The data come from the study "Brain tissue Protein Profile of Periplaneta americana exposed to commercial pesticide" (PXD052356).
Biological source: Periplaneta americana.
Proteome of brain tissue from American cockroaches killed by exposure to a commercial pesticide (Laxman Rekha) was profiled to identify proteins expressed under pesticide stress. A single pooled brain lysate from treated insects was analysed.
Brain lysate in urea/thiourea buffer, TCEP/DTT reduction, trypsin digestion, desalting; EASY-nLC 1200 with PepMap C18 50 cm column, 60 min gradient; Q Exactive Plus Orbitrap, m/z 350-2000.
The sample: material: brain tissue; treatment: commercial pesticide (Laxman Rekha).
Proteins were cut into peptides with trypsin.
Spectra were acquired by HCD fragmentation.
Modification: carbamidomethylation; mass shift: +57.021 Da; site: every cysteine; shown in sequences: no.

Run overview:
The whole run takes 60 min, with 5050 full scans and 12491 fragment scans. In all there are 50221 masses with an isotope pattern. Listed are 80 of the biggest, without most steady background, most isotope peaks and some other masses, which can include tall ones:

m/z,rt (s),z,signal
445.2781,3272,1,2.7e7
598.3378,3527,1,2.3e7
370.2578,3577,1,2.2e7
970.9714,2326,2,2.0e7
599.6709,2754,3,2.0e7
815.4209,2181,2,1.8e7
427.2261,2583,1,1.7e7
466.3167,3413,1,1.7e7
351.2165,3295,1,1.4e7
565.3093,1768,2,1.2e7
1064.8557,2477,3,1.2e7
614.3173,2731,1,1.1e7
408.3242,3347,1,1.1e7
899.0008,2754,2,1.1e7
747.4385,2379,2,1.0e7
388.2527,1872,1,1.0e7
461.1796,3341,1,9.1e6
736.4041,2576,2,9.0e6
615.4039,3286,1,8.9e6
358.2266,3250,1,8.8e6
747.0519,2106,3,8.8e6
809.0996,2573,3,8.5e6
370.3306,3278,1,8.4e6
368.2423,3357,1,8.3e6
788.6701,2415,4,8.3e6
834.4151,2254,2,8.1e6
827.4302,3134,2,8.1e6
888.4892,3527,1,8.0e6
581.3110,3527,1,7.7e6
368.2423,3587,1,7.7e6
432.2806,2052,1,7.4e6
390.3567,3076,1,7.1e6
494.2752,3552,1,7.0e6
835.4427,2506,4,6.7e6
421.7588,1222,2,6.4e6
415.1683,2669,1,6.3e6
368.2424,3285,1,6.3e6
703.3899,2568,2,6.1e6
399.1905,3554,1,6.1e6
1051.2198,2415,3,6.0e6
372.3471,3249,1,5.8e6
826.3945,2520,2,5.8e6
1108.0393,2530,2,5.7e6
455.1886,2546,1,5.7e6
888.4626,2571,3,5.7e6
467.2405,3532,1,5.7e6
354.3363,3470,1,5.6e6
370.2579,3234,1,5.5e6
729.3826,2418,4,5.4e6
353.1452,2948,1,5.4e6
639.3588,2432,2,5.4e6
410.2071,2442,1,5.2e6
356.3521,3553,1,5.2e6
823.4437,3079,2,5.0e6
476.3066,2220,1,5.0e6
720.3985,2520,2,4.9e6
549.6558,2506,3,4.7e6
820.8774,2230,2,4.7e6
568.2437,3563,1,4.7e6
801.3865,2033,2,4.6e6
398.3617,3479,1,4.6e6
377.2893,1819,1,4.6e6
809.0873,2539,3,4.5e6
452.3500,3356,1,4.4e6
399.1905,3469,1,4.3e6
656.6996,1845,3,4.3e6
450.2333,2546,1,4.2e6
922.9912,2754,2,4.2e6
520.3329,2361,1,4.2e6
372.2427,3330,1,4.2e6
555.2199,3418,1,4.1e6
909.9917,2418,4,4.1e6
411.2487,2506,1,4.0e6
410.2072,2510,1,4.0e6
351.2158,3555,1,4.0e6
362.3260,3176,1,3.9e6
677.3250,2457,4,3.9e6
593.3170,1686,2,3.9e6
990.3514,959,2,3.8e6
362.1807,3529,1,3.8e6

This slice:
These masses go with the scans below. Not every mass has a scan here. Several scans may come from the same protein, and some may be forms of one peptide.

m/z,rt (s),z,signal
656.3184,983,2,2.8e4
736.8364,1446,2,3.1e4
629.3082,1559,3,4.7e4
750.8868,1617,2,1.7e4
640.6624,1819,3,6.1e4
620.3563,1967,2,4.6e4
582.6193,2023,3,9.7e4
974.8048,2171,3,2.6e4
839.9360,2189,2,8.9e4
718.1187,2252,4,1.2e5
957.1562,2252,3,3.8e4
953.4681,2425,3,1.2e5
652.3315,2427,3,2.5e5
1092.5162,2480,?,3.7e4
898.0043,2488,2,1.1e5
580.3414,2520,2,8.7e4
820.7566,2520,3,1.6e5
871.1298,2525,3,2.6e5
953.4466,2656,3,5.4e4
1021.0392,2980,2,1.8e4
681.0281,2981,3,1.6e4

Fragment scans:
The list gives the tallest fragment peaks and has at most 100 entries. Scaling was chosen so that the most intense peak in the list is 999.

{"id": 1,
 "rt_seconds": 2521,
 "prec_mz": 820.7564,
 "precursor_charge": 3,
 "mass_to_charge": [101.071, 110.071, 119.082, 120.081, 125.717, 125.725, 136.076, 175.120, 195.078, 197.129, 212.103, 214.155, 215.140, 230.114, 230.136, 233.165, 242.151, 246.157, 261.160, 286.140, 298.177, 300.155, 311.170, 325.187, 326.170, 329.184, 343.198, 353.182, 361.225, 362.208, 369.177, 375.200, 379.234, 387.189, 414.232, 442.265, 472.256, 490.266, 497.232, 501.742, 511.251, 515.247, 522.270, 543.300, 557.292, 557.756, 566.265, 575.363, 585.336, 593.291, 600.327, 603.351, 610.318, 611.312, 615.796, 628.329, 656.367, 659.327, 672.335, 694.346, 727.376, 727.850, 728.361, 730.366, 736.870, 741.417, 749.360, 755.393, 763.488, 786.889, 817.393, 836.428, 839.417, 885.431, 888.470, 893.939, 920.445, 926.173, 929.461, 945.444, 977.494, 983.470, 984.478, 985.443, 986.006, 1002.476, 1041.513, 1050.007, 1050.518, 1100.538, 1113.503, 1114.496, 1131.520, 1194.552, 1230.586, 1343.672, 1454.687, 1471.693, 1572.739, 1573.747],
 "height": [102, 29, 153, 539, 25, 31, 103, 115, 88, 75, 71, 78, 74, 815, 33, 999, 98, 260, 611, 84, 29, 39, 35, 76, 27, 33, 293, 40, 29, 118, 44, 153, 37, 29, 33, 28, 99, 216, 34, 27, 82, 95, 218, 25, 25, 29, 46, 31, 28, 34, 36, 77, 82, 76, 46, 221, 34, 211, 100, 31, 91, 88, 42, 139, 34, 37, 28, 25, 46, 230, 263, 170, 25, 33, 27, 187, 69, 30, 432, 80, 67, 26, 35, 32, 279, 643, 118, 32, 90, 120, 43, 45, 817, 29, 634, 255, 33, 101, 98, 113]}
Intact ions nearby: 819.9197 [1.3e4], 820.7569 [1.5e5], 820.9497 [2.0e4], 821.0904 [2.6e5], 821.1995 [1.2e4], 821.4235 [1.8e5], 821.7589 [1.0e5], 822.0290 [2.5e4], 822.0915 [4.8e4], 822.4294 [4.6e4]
Proposed peptides:
  FITQIADVTQLVEGQSAHFEAR | very high
Source protein: Ig-like domain-containing protein (ANN_21792, A0ABQ8S705)
Peak assignments: a2 233.165; y10 1131.520; TQ internal 230.114; y9 1002.476; y11 1230.586; b2 261.160; immonium F 120.081; y17++ 929.461; ITQ internal 343.198; y18++ 986.006; y7 817.393; y2 246.157; y12 1343.672; y14++ 786.889; y4 522.270; b4 490.266; y5 659.327; y16++ 893.939; y15++ 836.428; y3 375.200; y6 730.366; b3 362.208; y19-NH3++ 1041.513; y1 175.120; immonium Q 101.071; y12++ 672.335; b4-H2O 472.256; QI internal 242.151; y13-NH3++ 727.850; ADV internal 286.140; QI-CO internal 214.155; b5 603.351; ITQ-H2O internal 325.187; IT-H2O internal 197.129; IT internal 215.140; TQ-H2O internal 212.103; y17-H2O++ 920.445; y18-NH3++ 977.494; y10++ 566.265; y11++ 615.796; y10-NH3 1114.496; y10-H2O 1113.503; IAD internal 300.155; VTQ-H2O internal 311.170; y16-NH3++ 885.431; VTQ internal 329.184; TQIA internal 414.232; y9-NH3 985.443; y10-NH3++ 557.756; ADVT internal 387.189; immonium H 110.071; b5-H2O 585.336; VTQL internal 442.265; y9++ 501.742

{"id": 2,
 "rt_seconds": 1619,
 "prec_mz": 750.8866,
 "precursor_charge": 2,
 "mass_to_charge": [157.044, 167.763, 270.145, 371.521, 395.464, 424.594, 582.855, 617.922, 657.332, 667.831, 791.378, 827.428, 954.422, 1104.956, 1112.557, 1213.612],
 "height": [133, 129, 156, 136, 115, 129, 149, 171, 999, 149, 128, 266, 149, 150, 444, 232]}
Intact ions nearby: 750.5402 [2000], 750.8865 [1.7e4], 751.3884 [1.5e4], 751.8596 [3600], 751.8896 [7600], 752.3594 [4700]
Proposed peptides:
  TSVTGDLGIPEQQR | high
Source protein: Ig-like domain-containing protein (ANN_21792, A0ABQ8S705)
Peak assignments: y5 657.332; y10 1112.557; y7 827.428; y11 1213.612; b3-H2O 270.145

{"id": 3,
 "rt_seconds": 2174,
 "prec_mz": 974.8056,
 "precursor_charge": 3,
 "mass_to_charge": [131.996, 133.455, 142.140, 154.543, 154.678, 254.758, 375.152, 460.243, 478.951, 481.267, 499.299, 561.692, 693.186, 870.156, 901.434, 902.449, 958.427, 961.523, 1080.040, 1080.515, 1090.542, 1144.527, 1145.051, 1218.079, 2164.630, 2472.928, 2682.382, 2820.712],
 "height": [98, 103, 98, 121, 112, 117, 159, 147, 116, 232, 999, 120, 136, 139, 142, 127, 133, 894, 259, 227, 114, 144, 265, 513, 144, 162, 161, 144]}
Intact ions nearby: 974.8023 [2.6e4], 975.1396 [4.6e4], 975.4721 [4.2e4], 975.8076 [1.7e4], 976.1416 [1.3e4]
Proposed peptides:
  GTTDLFEGQTAHFEAQVEPLHDPNLR | low
Source protein: Ig-like domain-containing protein (ANN_21792, A0ABQ8S705), if the peptide is right
Peak assignments: y4 499.299; y8 961.523; y21++ 1218.079; y19++ 1080.040; y8++ 481.267; b4 375.152

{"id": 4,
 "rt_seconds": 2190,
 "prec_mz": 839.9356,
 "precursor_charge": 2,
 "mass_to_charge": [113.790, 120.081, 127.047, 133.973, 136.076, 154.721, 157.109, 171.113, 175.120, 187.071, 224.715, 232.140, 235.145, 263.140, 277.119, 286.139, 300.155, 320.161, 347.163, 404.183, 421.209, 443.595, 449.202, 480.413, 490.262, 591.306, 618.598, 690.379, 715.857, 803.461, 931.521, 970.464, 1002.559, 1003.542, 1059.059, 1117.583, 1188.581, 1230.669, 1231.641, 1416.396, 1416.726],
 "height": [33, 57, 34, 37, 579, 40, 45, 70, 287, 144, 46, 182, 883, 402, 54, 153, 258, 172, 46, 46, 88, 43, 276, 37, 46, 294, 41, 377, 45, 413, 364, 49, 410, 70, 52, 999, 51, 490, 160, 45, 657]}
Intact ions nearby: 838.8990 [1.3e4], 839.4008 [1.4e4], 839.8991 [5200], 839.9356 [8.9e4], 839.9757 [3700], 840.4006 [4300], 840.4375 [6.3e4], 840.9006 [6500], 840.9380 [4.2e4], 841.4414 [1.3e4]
Proposed peptides:
  YVGEIDAQIVTTVDR | very high
Source protein: Ig-like domain-containing protein (ANN_21792, A0ABQ8S705)
Peak assignments: y10 1117.583; a2 235.145; y13 1416.726; immonium Y 136.076; y11 1230.669; y7 803.461; y9 1002.559; b2 263.140; y6 690.379; y8 931.521; y5 591.306; y1 175.120; b4 449.202; GEI internal 300.155; b3 320.161; VGE internal 286.139; GE internal 187.071; a4 421.209; y4 490.262; y1-H2O 157.109

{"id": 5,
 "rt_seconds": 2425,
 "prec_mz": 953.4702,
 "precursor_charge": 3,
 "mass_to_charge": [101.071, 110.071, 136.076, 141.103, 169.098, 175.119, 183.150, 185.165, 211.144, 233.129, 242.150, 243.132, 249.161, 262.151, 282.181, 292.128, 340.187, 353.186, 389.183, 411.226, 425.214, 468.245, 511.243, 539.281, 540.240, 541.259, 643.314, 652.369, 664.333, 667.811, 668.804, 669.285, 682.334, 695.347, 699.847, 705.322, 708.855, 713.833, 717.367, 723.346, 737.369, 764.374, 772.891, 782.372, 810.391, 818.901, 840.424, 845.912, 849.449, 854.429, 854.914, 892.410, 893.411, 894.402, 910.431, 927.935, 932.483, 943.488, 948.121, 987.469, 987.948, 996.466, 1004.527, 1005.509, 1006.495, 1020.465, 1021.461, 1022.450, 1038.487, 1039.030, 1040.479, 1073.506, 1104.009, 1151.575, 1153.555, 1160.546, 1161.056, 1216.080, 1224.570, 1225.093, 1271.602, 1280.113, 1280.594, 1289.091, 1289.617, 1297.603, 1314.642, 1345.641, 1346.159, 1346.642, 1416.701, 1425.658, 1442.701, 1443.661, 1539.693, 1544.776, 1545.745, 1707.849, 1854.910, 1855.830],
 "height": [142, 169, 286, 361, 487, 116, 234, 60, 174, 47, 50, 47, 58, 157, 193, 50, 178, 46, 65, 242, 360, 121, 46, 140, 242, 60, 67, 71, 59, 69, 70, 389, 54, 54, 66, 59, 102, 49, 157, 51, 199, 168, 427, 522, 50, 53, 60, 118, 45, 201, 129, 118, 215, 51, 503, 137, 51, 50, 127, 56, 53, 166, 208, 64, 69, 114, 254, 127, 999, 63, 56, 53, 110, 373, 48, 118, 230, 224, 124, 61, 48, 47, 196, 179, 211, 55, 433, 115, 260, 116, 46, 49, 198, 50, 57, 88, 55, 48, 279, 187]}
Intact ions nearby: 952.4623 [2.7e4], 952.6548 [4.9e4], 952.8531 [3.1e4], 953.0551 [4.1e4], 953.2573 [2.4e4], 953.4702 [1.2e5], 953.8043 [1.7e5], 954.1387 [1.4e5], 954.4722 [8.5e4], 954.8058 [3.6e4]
Proposed peptides:
  APIEQLSQHPDSLQYIQQLEDYSR | very high
Source protein: Ig-like domain-containing protein (ANN_21792, A0ABQ8S705)
Peak assignments: y8 1038.487; y6 782.372; y7 910.431; b2 169.098; y10 1314.642; b14++ 772.891; y5 669.285; y9 1151.575; a2 141.103; y3 425.214; immonium Y 136.076; y15 1854.910; y8-NH3 1021.461; y4 540.240; b4 411.226; PI-CO internal 183.150; y19++ isotope 1161.056; y20-NH3++ 1216.080; y7-NH3 893.411; b9 1004.527; b15++ 854.429; y11 1442.701; y21-NH3++ 1280.594; b3 282.181; y21++ 1289.091; PIE internal 340.187; PI internal 211.144; immonium H 110.071; b14-NH3++ 764.374; y16++ 996.466; y2 262.151; immonium Q 101.071; b5 539.281; y15++ 927.935; y20++ 1224.570; PIEQ internal 468.245; y7-H2O 892.410; b15-NH3++ 845.912; y19++ 1160.546; y1 175.119; y22++ 1345.641; y8-H2O 1020.465; y18++ 1104.009; b13++ 708.855; b14 1544.776; b6 652.369; b12-H2O++ 643.314; b13-H2O++ 699.847; b18++ 1039.030; PDSLQ internal 541.259; y16-H2O++ 987.469; y10-NH3 1297.603; y16-NH3++ 987.948; QL internal 242.150; QY internal 292.128; y11-NH3 1425.658; b15 1707.849; IE internal 243.132; y21-H2O++ 1280.113; b13 1416.701; b8-H2O 849.449

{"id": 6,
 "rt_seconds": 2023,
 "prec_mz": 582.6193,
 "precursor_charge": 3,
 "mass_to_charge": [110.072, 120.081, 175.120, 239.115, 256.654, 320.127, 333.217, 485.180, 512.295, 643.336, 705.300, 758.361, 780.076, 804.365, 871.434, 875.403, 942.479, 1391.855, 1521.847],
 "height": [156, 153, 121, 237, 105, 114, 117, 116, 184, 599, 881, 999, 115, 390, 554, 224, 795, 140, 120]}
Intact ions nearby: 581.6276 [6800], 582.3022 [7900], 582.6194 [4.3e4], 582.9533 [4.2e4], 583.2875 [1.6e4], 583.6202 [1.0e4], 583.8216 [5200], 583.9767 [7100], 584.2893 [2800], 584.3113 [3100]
Proposed peptides:
  THDFGFVALDMTHVR | very high
Source protein: Ig-like domain-containing protein (ANN_21792, A0ABQ8S705)
Peak assignments: y6 758.361; b6 705.300; y8 942.479; y5 643.336; y7 871.434; b7 804.365; b2 239.115; b8 875.403; y4 512.295; immonium H 110.072; immonium F 120.081; y1 175.120; DMTH internal 485.180; DFG internal 320.127; y4++ 256.654

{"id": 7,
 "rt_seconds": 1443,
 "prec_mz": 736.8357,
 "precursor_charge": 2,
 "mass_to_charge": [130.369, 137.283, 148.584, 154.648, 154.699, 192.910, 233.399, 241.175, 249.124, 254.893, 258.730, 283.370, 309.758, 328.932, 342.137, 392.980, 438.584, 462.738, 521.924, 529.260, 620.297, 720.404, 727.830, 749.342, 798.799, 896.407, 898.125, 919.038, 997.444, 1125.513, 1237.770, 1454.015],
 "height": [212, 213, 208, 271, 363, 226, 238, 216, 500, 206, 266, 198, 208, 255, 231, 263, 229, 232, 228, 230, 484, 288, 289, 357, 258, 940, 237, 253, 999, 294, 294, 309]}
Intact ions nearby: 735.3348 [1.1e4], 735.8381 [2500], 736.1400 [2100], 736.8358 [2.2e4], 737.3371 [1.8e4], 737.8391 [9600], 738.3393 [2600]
Proposed peptides:
  EFAQTFETSEQR | high
Source protein: Ig-like domain-containing protein (ANN_21792, A0ABQ8S705)
Peak assignments: y7 896.407; a2 249.124; y5 620.297; y6 749.342; y9 1125.513; p-H2O++ 727.830

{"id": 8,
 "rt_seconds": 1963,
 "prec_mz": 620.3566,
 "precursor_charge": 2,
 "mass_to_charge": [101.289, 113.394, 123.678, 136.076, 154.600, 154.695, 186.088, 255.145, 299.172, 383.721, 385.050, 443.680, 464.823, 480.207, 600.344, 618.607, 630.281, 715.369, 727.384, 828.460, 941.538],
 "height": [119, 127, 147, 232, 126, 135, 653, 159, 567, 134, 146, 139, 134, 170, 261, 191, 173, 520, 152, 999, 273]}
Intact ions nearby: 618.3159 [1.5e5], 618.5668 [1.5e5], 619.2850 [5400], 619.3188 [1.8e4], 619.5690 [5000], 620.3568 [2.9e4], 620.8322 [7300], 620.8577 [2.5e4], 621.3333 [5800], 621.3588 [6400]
Proposed peptides:
  ANLILDSQLPR | very high
Source protein: Ig-like domain-containing protein (ANN_21792, A0ABQ8S705)
Peak assignments: y7 828.460; b2 186.088; b3 299.172; y6 715.369; y8 941.538; y5 600.344; y2-NH3 255.145

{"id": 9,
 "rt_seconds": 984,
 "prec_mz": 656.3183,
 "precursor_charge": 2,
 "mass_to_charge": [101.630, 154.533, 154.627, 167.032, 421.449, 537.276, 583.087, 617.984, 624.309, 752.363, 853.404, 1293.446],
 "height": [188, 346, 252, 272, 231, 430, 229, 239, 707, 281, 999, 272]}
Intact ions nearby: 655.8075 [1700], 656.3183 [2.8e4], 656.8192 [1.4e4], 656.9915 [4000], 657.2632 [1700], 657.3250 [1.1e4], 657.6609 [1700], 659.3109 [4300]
Proposed peptides:
  VSGSQTQSSFQR | high
Source protein: Ig-like domain-containing protein (ANN_21792, A0ABQ8S705)
Peak assignments: y7 853.404; y5 624.309; y4 537.276; y6 752.363

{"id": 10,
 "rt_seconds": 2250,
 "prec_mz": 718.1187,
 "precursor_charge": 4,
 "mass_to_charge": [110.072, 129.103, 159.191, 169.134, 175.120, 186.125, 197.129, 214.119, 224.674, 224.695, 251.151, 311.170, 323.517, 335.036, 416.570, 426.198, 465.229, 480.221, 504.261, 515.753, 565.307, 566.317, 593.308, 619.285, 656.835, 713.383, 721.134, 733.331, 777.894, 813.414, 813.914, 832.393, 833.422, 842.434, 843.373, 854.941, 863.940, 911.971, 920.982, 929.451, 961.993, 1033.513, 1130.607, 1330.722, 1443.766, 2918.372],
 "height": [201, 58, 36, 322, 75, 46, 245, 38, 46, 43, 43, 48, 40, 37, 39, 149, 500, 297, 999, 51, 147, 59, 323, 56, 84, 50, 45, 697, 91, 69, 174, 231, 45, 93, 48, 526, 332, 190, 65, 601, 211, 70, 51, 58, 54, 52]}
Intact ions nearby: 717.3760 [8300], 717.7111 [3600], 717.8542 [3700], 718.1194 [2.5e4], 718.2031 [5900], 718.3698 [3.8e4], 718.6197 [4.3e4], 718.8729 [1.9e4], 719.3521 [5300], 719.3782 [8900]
Proposed peptides:
  NVEHLPEGLSVHLEATLTPVNDPTMR | very high
Source protein: Ig-like domain-containing protein (ANN_21792, A0ABQ8S705)
Peak assignments: y4 504.261; y6 733.331; y8 929.451; b16-H2O++ 854.941; y8++ 465.229; b16++ 863.940; b5 593.308; PV-CO internal 169.134; b4 480.221; PV internal 197.129; y7 832.393; b18-H2O++ 961.993; immonium H 110.072; b17-NH3++ 911.971; PVND internal 426.198; a5 565.307; b14++ 777.894; b12++ 656.835; y1 175.120; b15++ 813.414; y5 619.285; y9++ 515.753; b13++ 713.383; PVN internal 311.170; a2 186.125; HL internal 251.151; b2 214.119

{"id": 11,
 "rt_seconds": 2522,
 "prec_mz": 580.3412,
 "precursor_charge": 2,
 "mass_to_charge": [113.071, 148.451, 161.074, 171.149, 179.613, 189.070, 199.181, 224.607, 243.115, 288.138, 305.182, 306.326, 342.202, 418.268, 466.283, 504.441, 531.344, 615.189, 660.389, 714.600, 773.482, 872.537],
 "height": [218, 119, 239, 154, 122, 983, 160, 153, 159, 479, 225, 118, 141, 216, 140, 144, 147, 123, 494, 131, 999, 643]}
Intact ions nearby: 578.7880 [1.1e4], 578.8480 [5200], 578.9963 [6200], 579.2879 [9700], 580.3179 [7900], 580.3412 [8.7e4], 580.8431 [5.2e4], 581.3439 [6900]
Proposed peptides:
  GMVVLEILGTK | very high
Source protein: Ig-like domain-containing protein (ANN_21792, A0ABQ8S705)
Peak assignments: y7 773.482; b2 189.070; y8 872.537; y6 660.389; b3 288.138; a2 161.074; y3 305.182; y4 418.268; y5 531.344; VLE internal 342.202

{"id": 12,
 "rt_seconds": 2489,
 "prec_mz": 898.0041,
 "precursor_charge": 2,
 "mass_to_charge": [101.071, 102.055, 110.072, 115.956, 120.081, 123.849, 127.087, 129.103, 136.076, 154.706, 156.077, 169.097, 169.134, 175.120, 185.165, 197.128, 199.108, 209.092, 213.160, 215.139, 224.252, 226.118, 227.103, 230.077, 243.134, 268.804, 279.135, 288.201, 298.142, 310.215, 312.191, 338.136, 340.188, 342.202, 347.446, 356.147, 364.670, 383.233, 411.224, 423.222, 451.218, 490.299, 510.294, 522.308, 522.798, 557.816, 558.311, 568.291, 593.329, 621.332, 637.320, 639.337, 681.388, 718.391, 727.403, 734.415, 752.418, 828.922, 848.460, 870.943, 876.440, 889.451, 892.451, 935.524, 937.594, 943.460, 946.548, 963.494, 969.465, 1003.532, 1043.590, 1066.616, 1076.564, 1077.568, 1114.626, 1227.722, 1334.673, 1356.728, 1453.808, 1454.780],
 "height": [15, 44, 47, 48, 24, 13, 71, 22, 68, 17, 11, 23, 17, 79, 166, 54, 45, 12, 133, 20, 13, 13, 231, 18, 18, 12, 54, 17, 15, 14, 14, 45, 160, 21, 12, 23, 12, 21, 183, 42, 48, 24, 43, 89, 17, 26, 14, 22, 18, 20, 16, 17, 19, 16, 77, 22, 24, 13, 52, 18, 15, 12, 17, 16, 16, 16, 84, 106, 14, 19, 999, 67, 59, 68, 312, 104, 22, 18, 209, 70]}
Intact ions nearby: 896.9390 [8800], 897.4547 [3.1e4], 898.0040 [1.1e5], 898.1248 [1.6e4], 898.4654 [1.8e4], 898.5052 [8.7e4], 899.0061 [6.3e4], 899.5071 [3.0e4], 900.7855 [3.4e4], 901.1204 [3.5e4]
Proposed peptides:
  VIEPEIAPGPEVIYLR | very high
Source protein: Ig-like domain-containing protein (ANN_21792, A0ABQ8S705)
Peak assignments: y9 1043.590; y10 1114.626; EP internal 227.103; y13 1453.808; PEIA internal 411.224; a2 185.165; IEP internal 340.188; b2 213.160; y11 1227.722; y8 946.548; y1 175.120; y13++ 727.403; immonium Y 136.076; y15++ 848.460; EPE-H2O internal 338.136; EP-CO internal 199.108; immonium E 102.055; y10++ 557.816; b7 752.418; EPE internal 356.147; AP internal 169.097; b5 568.291; b7-H2O 734.415; b3 342.202; IE-CO internal 215.139; b6 681.388; b10 1003.532; PGPEVI internal 593.329; y12 1356.728; IE internal 243.134; y2 288.201; y13-H2O++ 718.391; APG internal 226.118; EP-H2O internal 209.092

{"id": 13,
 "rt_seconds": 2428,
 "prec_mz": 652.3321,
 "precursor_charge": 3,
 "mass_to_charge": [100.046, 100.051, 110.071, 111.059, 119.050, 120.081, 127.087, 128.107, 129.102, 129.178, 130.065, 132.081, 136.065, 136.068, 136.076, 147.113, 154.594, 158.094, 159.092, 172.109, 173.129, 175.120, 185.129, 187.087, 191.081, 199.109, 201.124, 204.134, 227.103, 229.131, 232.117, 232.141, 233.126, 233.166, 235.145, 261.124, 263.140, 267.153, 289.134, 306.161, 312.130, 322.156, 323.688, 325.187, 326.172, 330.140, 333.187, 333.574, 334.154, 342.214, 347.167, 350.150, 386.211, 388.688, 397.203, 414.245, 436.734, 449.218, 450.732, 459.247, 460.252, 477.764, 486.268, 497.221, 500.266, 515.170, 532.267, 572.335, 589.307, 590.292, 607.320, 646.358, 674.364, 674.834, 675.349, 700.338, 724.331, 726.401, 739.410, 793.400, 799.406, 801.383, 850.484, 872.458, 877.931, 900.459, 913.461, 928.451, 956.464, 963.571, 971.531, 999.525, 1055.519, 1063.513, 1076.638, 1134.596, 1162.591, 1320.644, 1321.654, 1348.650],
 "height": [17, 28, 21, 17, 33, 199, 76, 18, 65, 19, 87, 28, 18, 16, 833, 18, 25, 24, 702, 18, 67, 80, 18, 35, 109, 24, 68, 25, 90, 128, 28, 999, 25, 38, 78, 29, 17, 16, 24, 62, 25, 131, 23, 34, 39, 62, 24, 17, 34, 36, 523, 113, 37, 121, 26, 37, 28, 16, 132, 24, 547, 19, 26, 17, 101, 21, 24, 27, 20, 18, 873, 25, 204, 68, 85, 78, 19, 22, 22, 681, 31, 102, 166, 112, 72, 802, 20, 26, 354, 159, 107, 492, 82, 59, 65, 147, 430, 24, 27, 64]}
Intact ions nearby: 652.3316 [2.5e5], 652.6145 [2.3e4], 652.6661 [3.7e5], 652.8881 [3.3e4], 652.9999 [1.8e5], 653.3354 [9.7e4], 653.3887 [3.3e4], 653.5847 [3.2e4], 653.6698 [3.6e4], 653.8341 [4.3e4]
Proposed peptides:
  VTGRPYPEVYWFIN[Deamidated]GR | very high
Source protein: Ig-like domain-containing protein (ANN_21792, A0ABQ8S705)
Peak assignments: y2 232.141; y5 607.320; immonium Y 136.076; b8 900.459; immonium W 159.092; y6 793.400; y4 460.252; y3 347.167; b9 999.525; b10 1162.591; y7 956.464; b6 674.364; immonium F 120.081; a10 1134.596; b8++ 450.732; YW-CO internal 322.156; y6-NH3++ 388.688; YW internal 350.150; a8 872.458; a9 971.531; b9++ 500.266; PE internal 227.103; y1 175.120; VY-CO internal 235.145; y14++ 877.931; b2 201.124; b11++ 674.834; a2 173.129; y3-NH3 330.140; WF-CO internal 306.161; PEV internal 326.172; b7++ 386.211; b4 414.245; WF internal 334.154; PY internal 261.124; y6++ 397.203; y1-NH3 158.094; PE-CO internal 199.109; y5-NH3 590.292; VY internal 263.140; YWF internal 497.221; VYW internal 449.218

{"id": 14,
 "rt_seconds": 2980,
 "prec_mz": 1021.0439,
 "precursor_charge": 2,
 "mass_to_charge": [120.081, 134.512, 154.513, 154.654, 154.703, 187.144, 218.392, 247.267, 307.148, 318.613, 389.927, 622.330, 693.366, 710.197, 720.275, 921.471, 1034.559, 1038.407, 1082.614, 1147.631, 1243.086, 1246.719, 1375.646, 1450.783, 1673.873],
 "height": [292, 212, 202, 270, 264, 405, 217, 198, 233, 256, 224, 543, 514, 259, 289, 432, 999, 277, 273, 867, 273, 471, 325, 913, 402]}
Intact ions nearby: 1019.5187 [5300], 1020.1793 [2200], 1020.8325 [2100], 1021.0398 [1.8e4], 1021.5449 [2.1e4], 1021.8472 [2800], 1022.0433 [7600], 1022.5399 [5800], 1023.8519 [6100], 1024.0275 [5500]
Proposed peptides:
  TINDFGFVILEVAGVYQR | high
Source protein: Ig-like domain-containing protein (ANN_21792, A0ABQ8S705)
Peak assignments: y9 1034.559; y13 1450.783; y10 1147.631; y5 622.330; y6 693.366; y11 1246.719; y8 921.471; a2 187.144; immonium F 120.081

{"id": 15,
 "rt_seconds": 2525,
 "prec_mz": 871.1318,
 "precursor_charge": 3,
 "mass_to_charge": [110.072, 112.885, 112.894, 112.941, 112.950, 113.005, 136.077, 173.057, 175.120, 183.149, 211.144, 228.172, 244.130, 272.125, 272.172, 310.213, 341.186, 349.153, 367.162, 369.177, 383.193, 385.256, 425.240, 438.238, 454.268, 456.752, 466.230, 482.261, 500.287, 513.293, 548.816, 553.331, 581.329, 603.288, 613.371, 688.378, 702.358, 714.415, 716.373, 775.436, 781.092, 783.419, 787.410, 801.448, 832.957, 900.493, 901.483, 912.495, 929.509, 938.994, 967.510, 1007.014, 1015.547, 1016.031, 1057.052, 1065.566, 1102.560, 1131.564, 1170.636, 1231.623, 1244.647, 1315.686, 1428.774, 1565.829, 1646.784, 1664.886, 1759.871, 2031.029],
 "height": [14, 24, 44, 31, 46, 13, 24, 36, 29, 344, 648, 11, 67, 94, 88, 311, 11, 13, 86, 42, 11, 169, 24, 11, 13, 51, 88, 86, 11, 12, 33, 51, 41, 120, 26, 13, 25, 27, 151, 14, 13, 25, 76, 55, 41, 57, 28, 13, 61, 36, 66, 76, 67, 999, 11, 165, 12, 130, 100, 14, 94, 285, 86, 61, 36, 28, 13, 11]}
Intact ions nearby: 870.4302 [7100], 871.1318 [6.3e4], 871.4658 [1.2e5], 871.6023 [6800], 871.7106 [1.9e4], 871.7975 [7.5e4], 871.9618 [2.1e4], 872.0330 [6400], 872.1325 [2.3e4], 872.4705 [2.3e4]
Proposed peptides:
  DGVPIVPGPDVHIAIDSGASTLDIPR | very high
Source protein: Ig-like domain-containing protein (ANN_21792, A0ABQ8S705)
Peak assignments: y20++ 1016.031; PI internal 211.144; PI-CO internal 183.149; VPI internal 310.213; y13 1315.686; y3 385.256; y21++ 1065.566; y11 1131.564; PGPDVH internal 603.288; y23++ 1170.636; y12 1244.647; b3 272.125; y2 272.172; PGPDV internal 466.230; b5 482.261; y14 1428.774; PGPD internal 367.162; y20-H2O++ 1007.014; a3 244.130; y19++ 967.510; y9 929.509; y15 1565.829; y7 801.448; a6 553.331; b4 369.177; b6 581.329; y16++ 832.957; b2 173.057; y18++ 938.994; y1 175.120; y16 1664.886; y6 714.415; y5 613.371; y15++ 783.419; immonium H 110.072; a5 454.268; y20 2031.029; y4 500.287; y21-NH3++ 1057.052

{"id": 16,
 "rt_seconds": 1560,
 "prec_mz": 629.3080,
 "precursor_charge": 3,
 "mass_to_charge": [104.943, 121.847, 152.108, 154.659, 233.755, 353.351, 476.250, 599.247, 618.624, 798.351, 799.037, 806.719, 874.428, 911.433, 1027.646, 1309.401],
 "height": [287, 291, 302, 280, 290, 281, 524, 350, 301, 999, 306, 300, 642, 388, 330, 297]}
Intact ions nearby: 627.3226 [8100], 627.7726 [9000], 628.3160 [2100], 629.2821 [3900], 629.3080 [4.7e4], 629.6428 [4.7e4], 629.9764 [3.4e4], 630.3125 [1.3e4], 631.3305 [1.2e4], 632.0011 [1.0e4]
Proposed peptides:
  NAHFEAQLTPVSDPTMK | high
Source protein: Ig-like domain-containing protein (ANN_21792, A0ABQ8S705)
Peak assignments: b7 798.351; y8 874.428; y4 476.250; b8 911.433; b5 599.247

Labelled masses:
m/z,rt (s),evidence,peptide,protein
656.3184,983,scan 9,VSGSQTQSSFQR,Ig-like domain-containing protein (A0ABQ8S705)
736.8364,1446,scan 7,EFAQTFETSEQR,Ig-like domain-containing protein (A0ABQ8S705)
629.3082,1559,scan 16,NAHFEAQLTPVSDPTMK,Ig-like domain-containing protein (A0ABQ8S705)
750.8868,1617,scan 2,TSVTGDLGIPEQQR,Ig-like domain-containing protein (A0ABQ8S705)
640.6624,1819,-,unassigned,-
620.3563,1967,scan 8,ANLILDSQLPR,Ig-like domain-containing protein (A0ABQ8S705)
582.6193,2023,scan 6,THDFGFVALDMTHVR,Ig-like domain-containing protein (A0ABQ8S705)
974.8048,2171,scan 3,GTTDLFEGQTAHFEAQVEPLHDPNLR (uncertain),"Ig-like domain-containing protein (A0ABQ8S705), if the peptide is right"
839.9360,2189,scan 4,YVGEIDAQIVTTVDR,Ig-like domain-containing protein (A0ABQ8S705)
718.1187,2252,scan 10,NVEHLPEGLSVHLEATLTPVNDPTMR,Ig-like domain-containing protein (A0ABQ8S705)
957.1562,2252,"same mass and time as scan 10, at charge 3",NVEHLPEGLSVHLEATLTPVNDPTMR,Ig-like domain-containing protein (A0ABQ8S705)
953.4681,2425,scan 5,APIEQLSQHPDSLQYIQQLEDYSR,Ig-like domain-containing protein (A0ABQ8S705)
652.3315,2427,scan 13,VTGRPYPEVYWFIN[Deamidated]GR,Ig-like domain-containing protein (A0ABQ8S705)
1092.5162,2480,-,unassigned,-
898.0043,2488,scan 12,VIEPEIAPGPEVIYLR,Ig-like domain-containing protein (A0ABQ8S705)
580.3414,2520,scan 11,GMVVLEILGTK,Ig-like domain-containing protein (A0ABQ8S705)
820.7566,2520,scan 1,FITQIADVTQLVEGQSAHFEAR,Ig-like domain-containing protein (A0ABQ8S705)
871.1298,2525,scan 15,DGVPIVPGPDVHIAIDSGASTLDIPR,Ig-like domain-containing protein (A0ABQ8S705)
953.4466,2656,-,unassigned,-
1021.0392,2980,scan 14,TINDFGFVILEVAGVYQR,Ig-like domain-containing protein (A0ABQ8S705)
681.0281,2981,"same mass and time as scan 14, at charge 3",TINDFGFVILEVAGVYQR,Ig-like domain-containing protein (A0ABQ8S705)

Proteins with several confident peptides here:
- Scans 1, 2, 4, 5, 6, 7, 8, 9, 10, 11, 12, 13, 14, 15 and 16: 15 peptides of Ig-like domain-containing protein (ANN_21792, A0ABQ8S705). These scans cover residues 134-157, 200-214, 372-387, 494-519, 568-583, 689-712, 744-760, 823-836, 1895-1920, 2338-2352, 2968-2978, 3147-3168, 3241-3251 and 3471-3488 of its 4577 residues. Scan 3 may belong here too.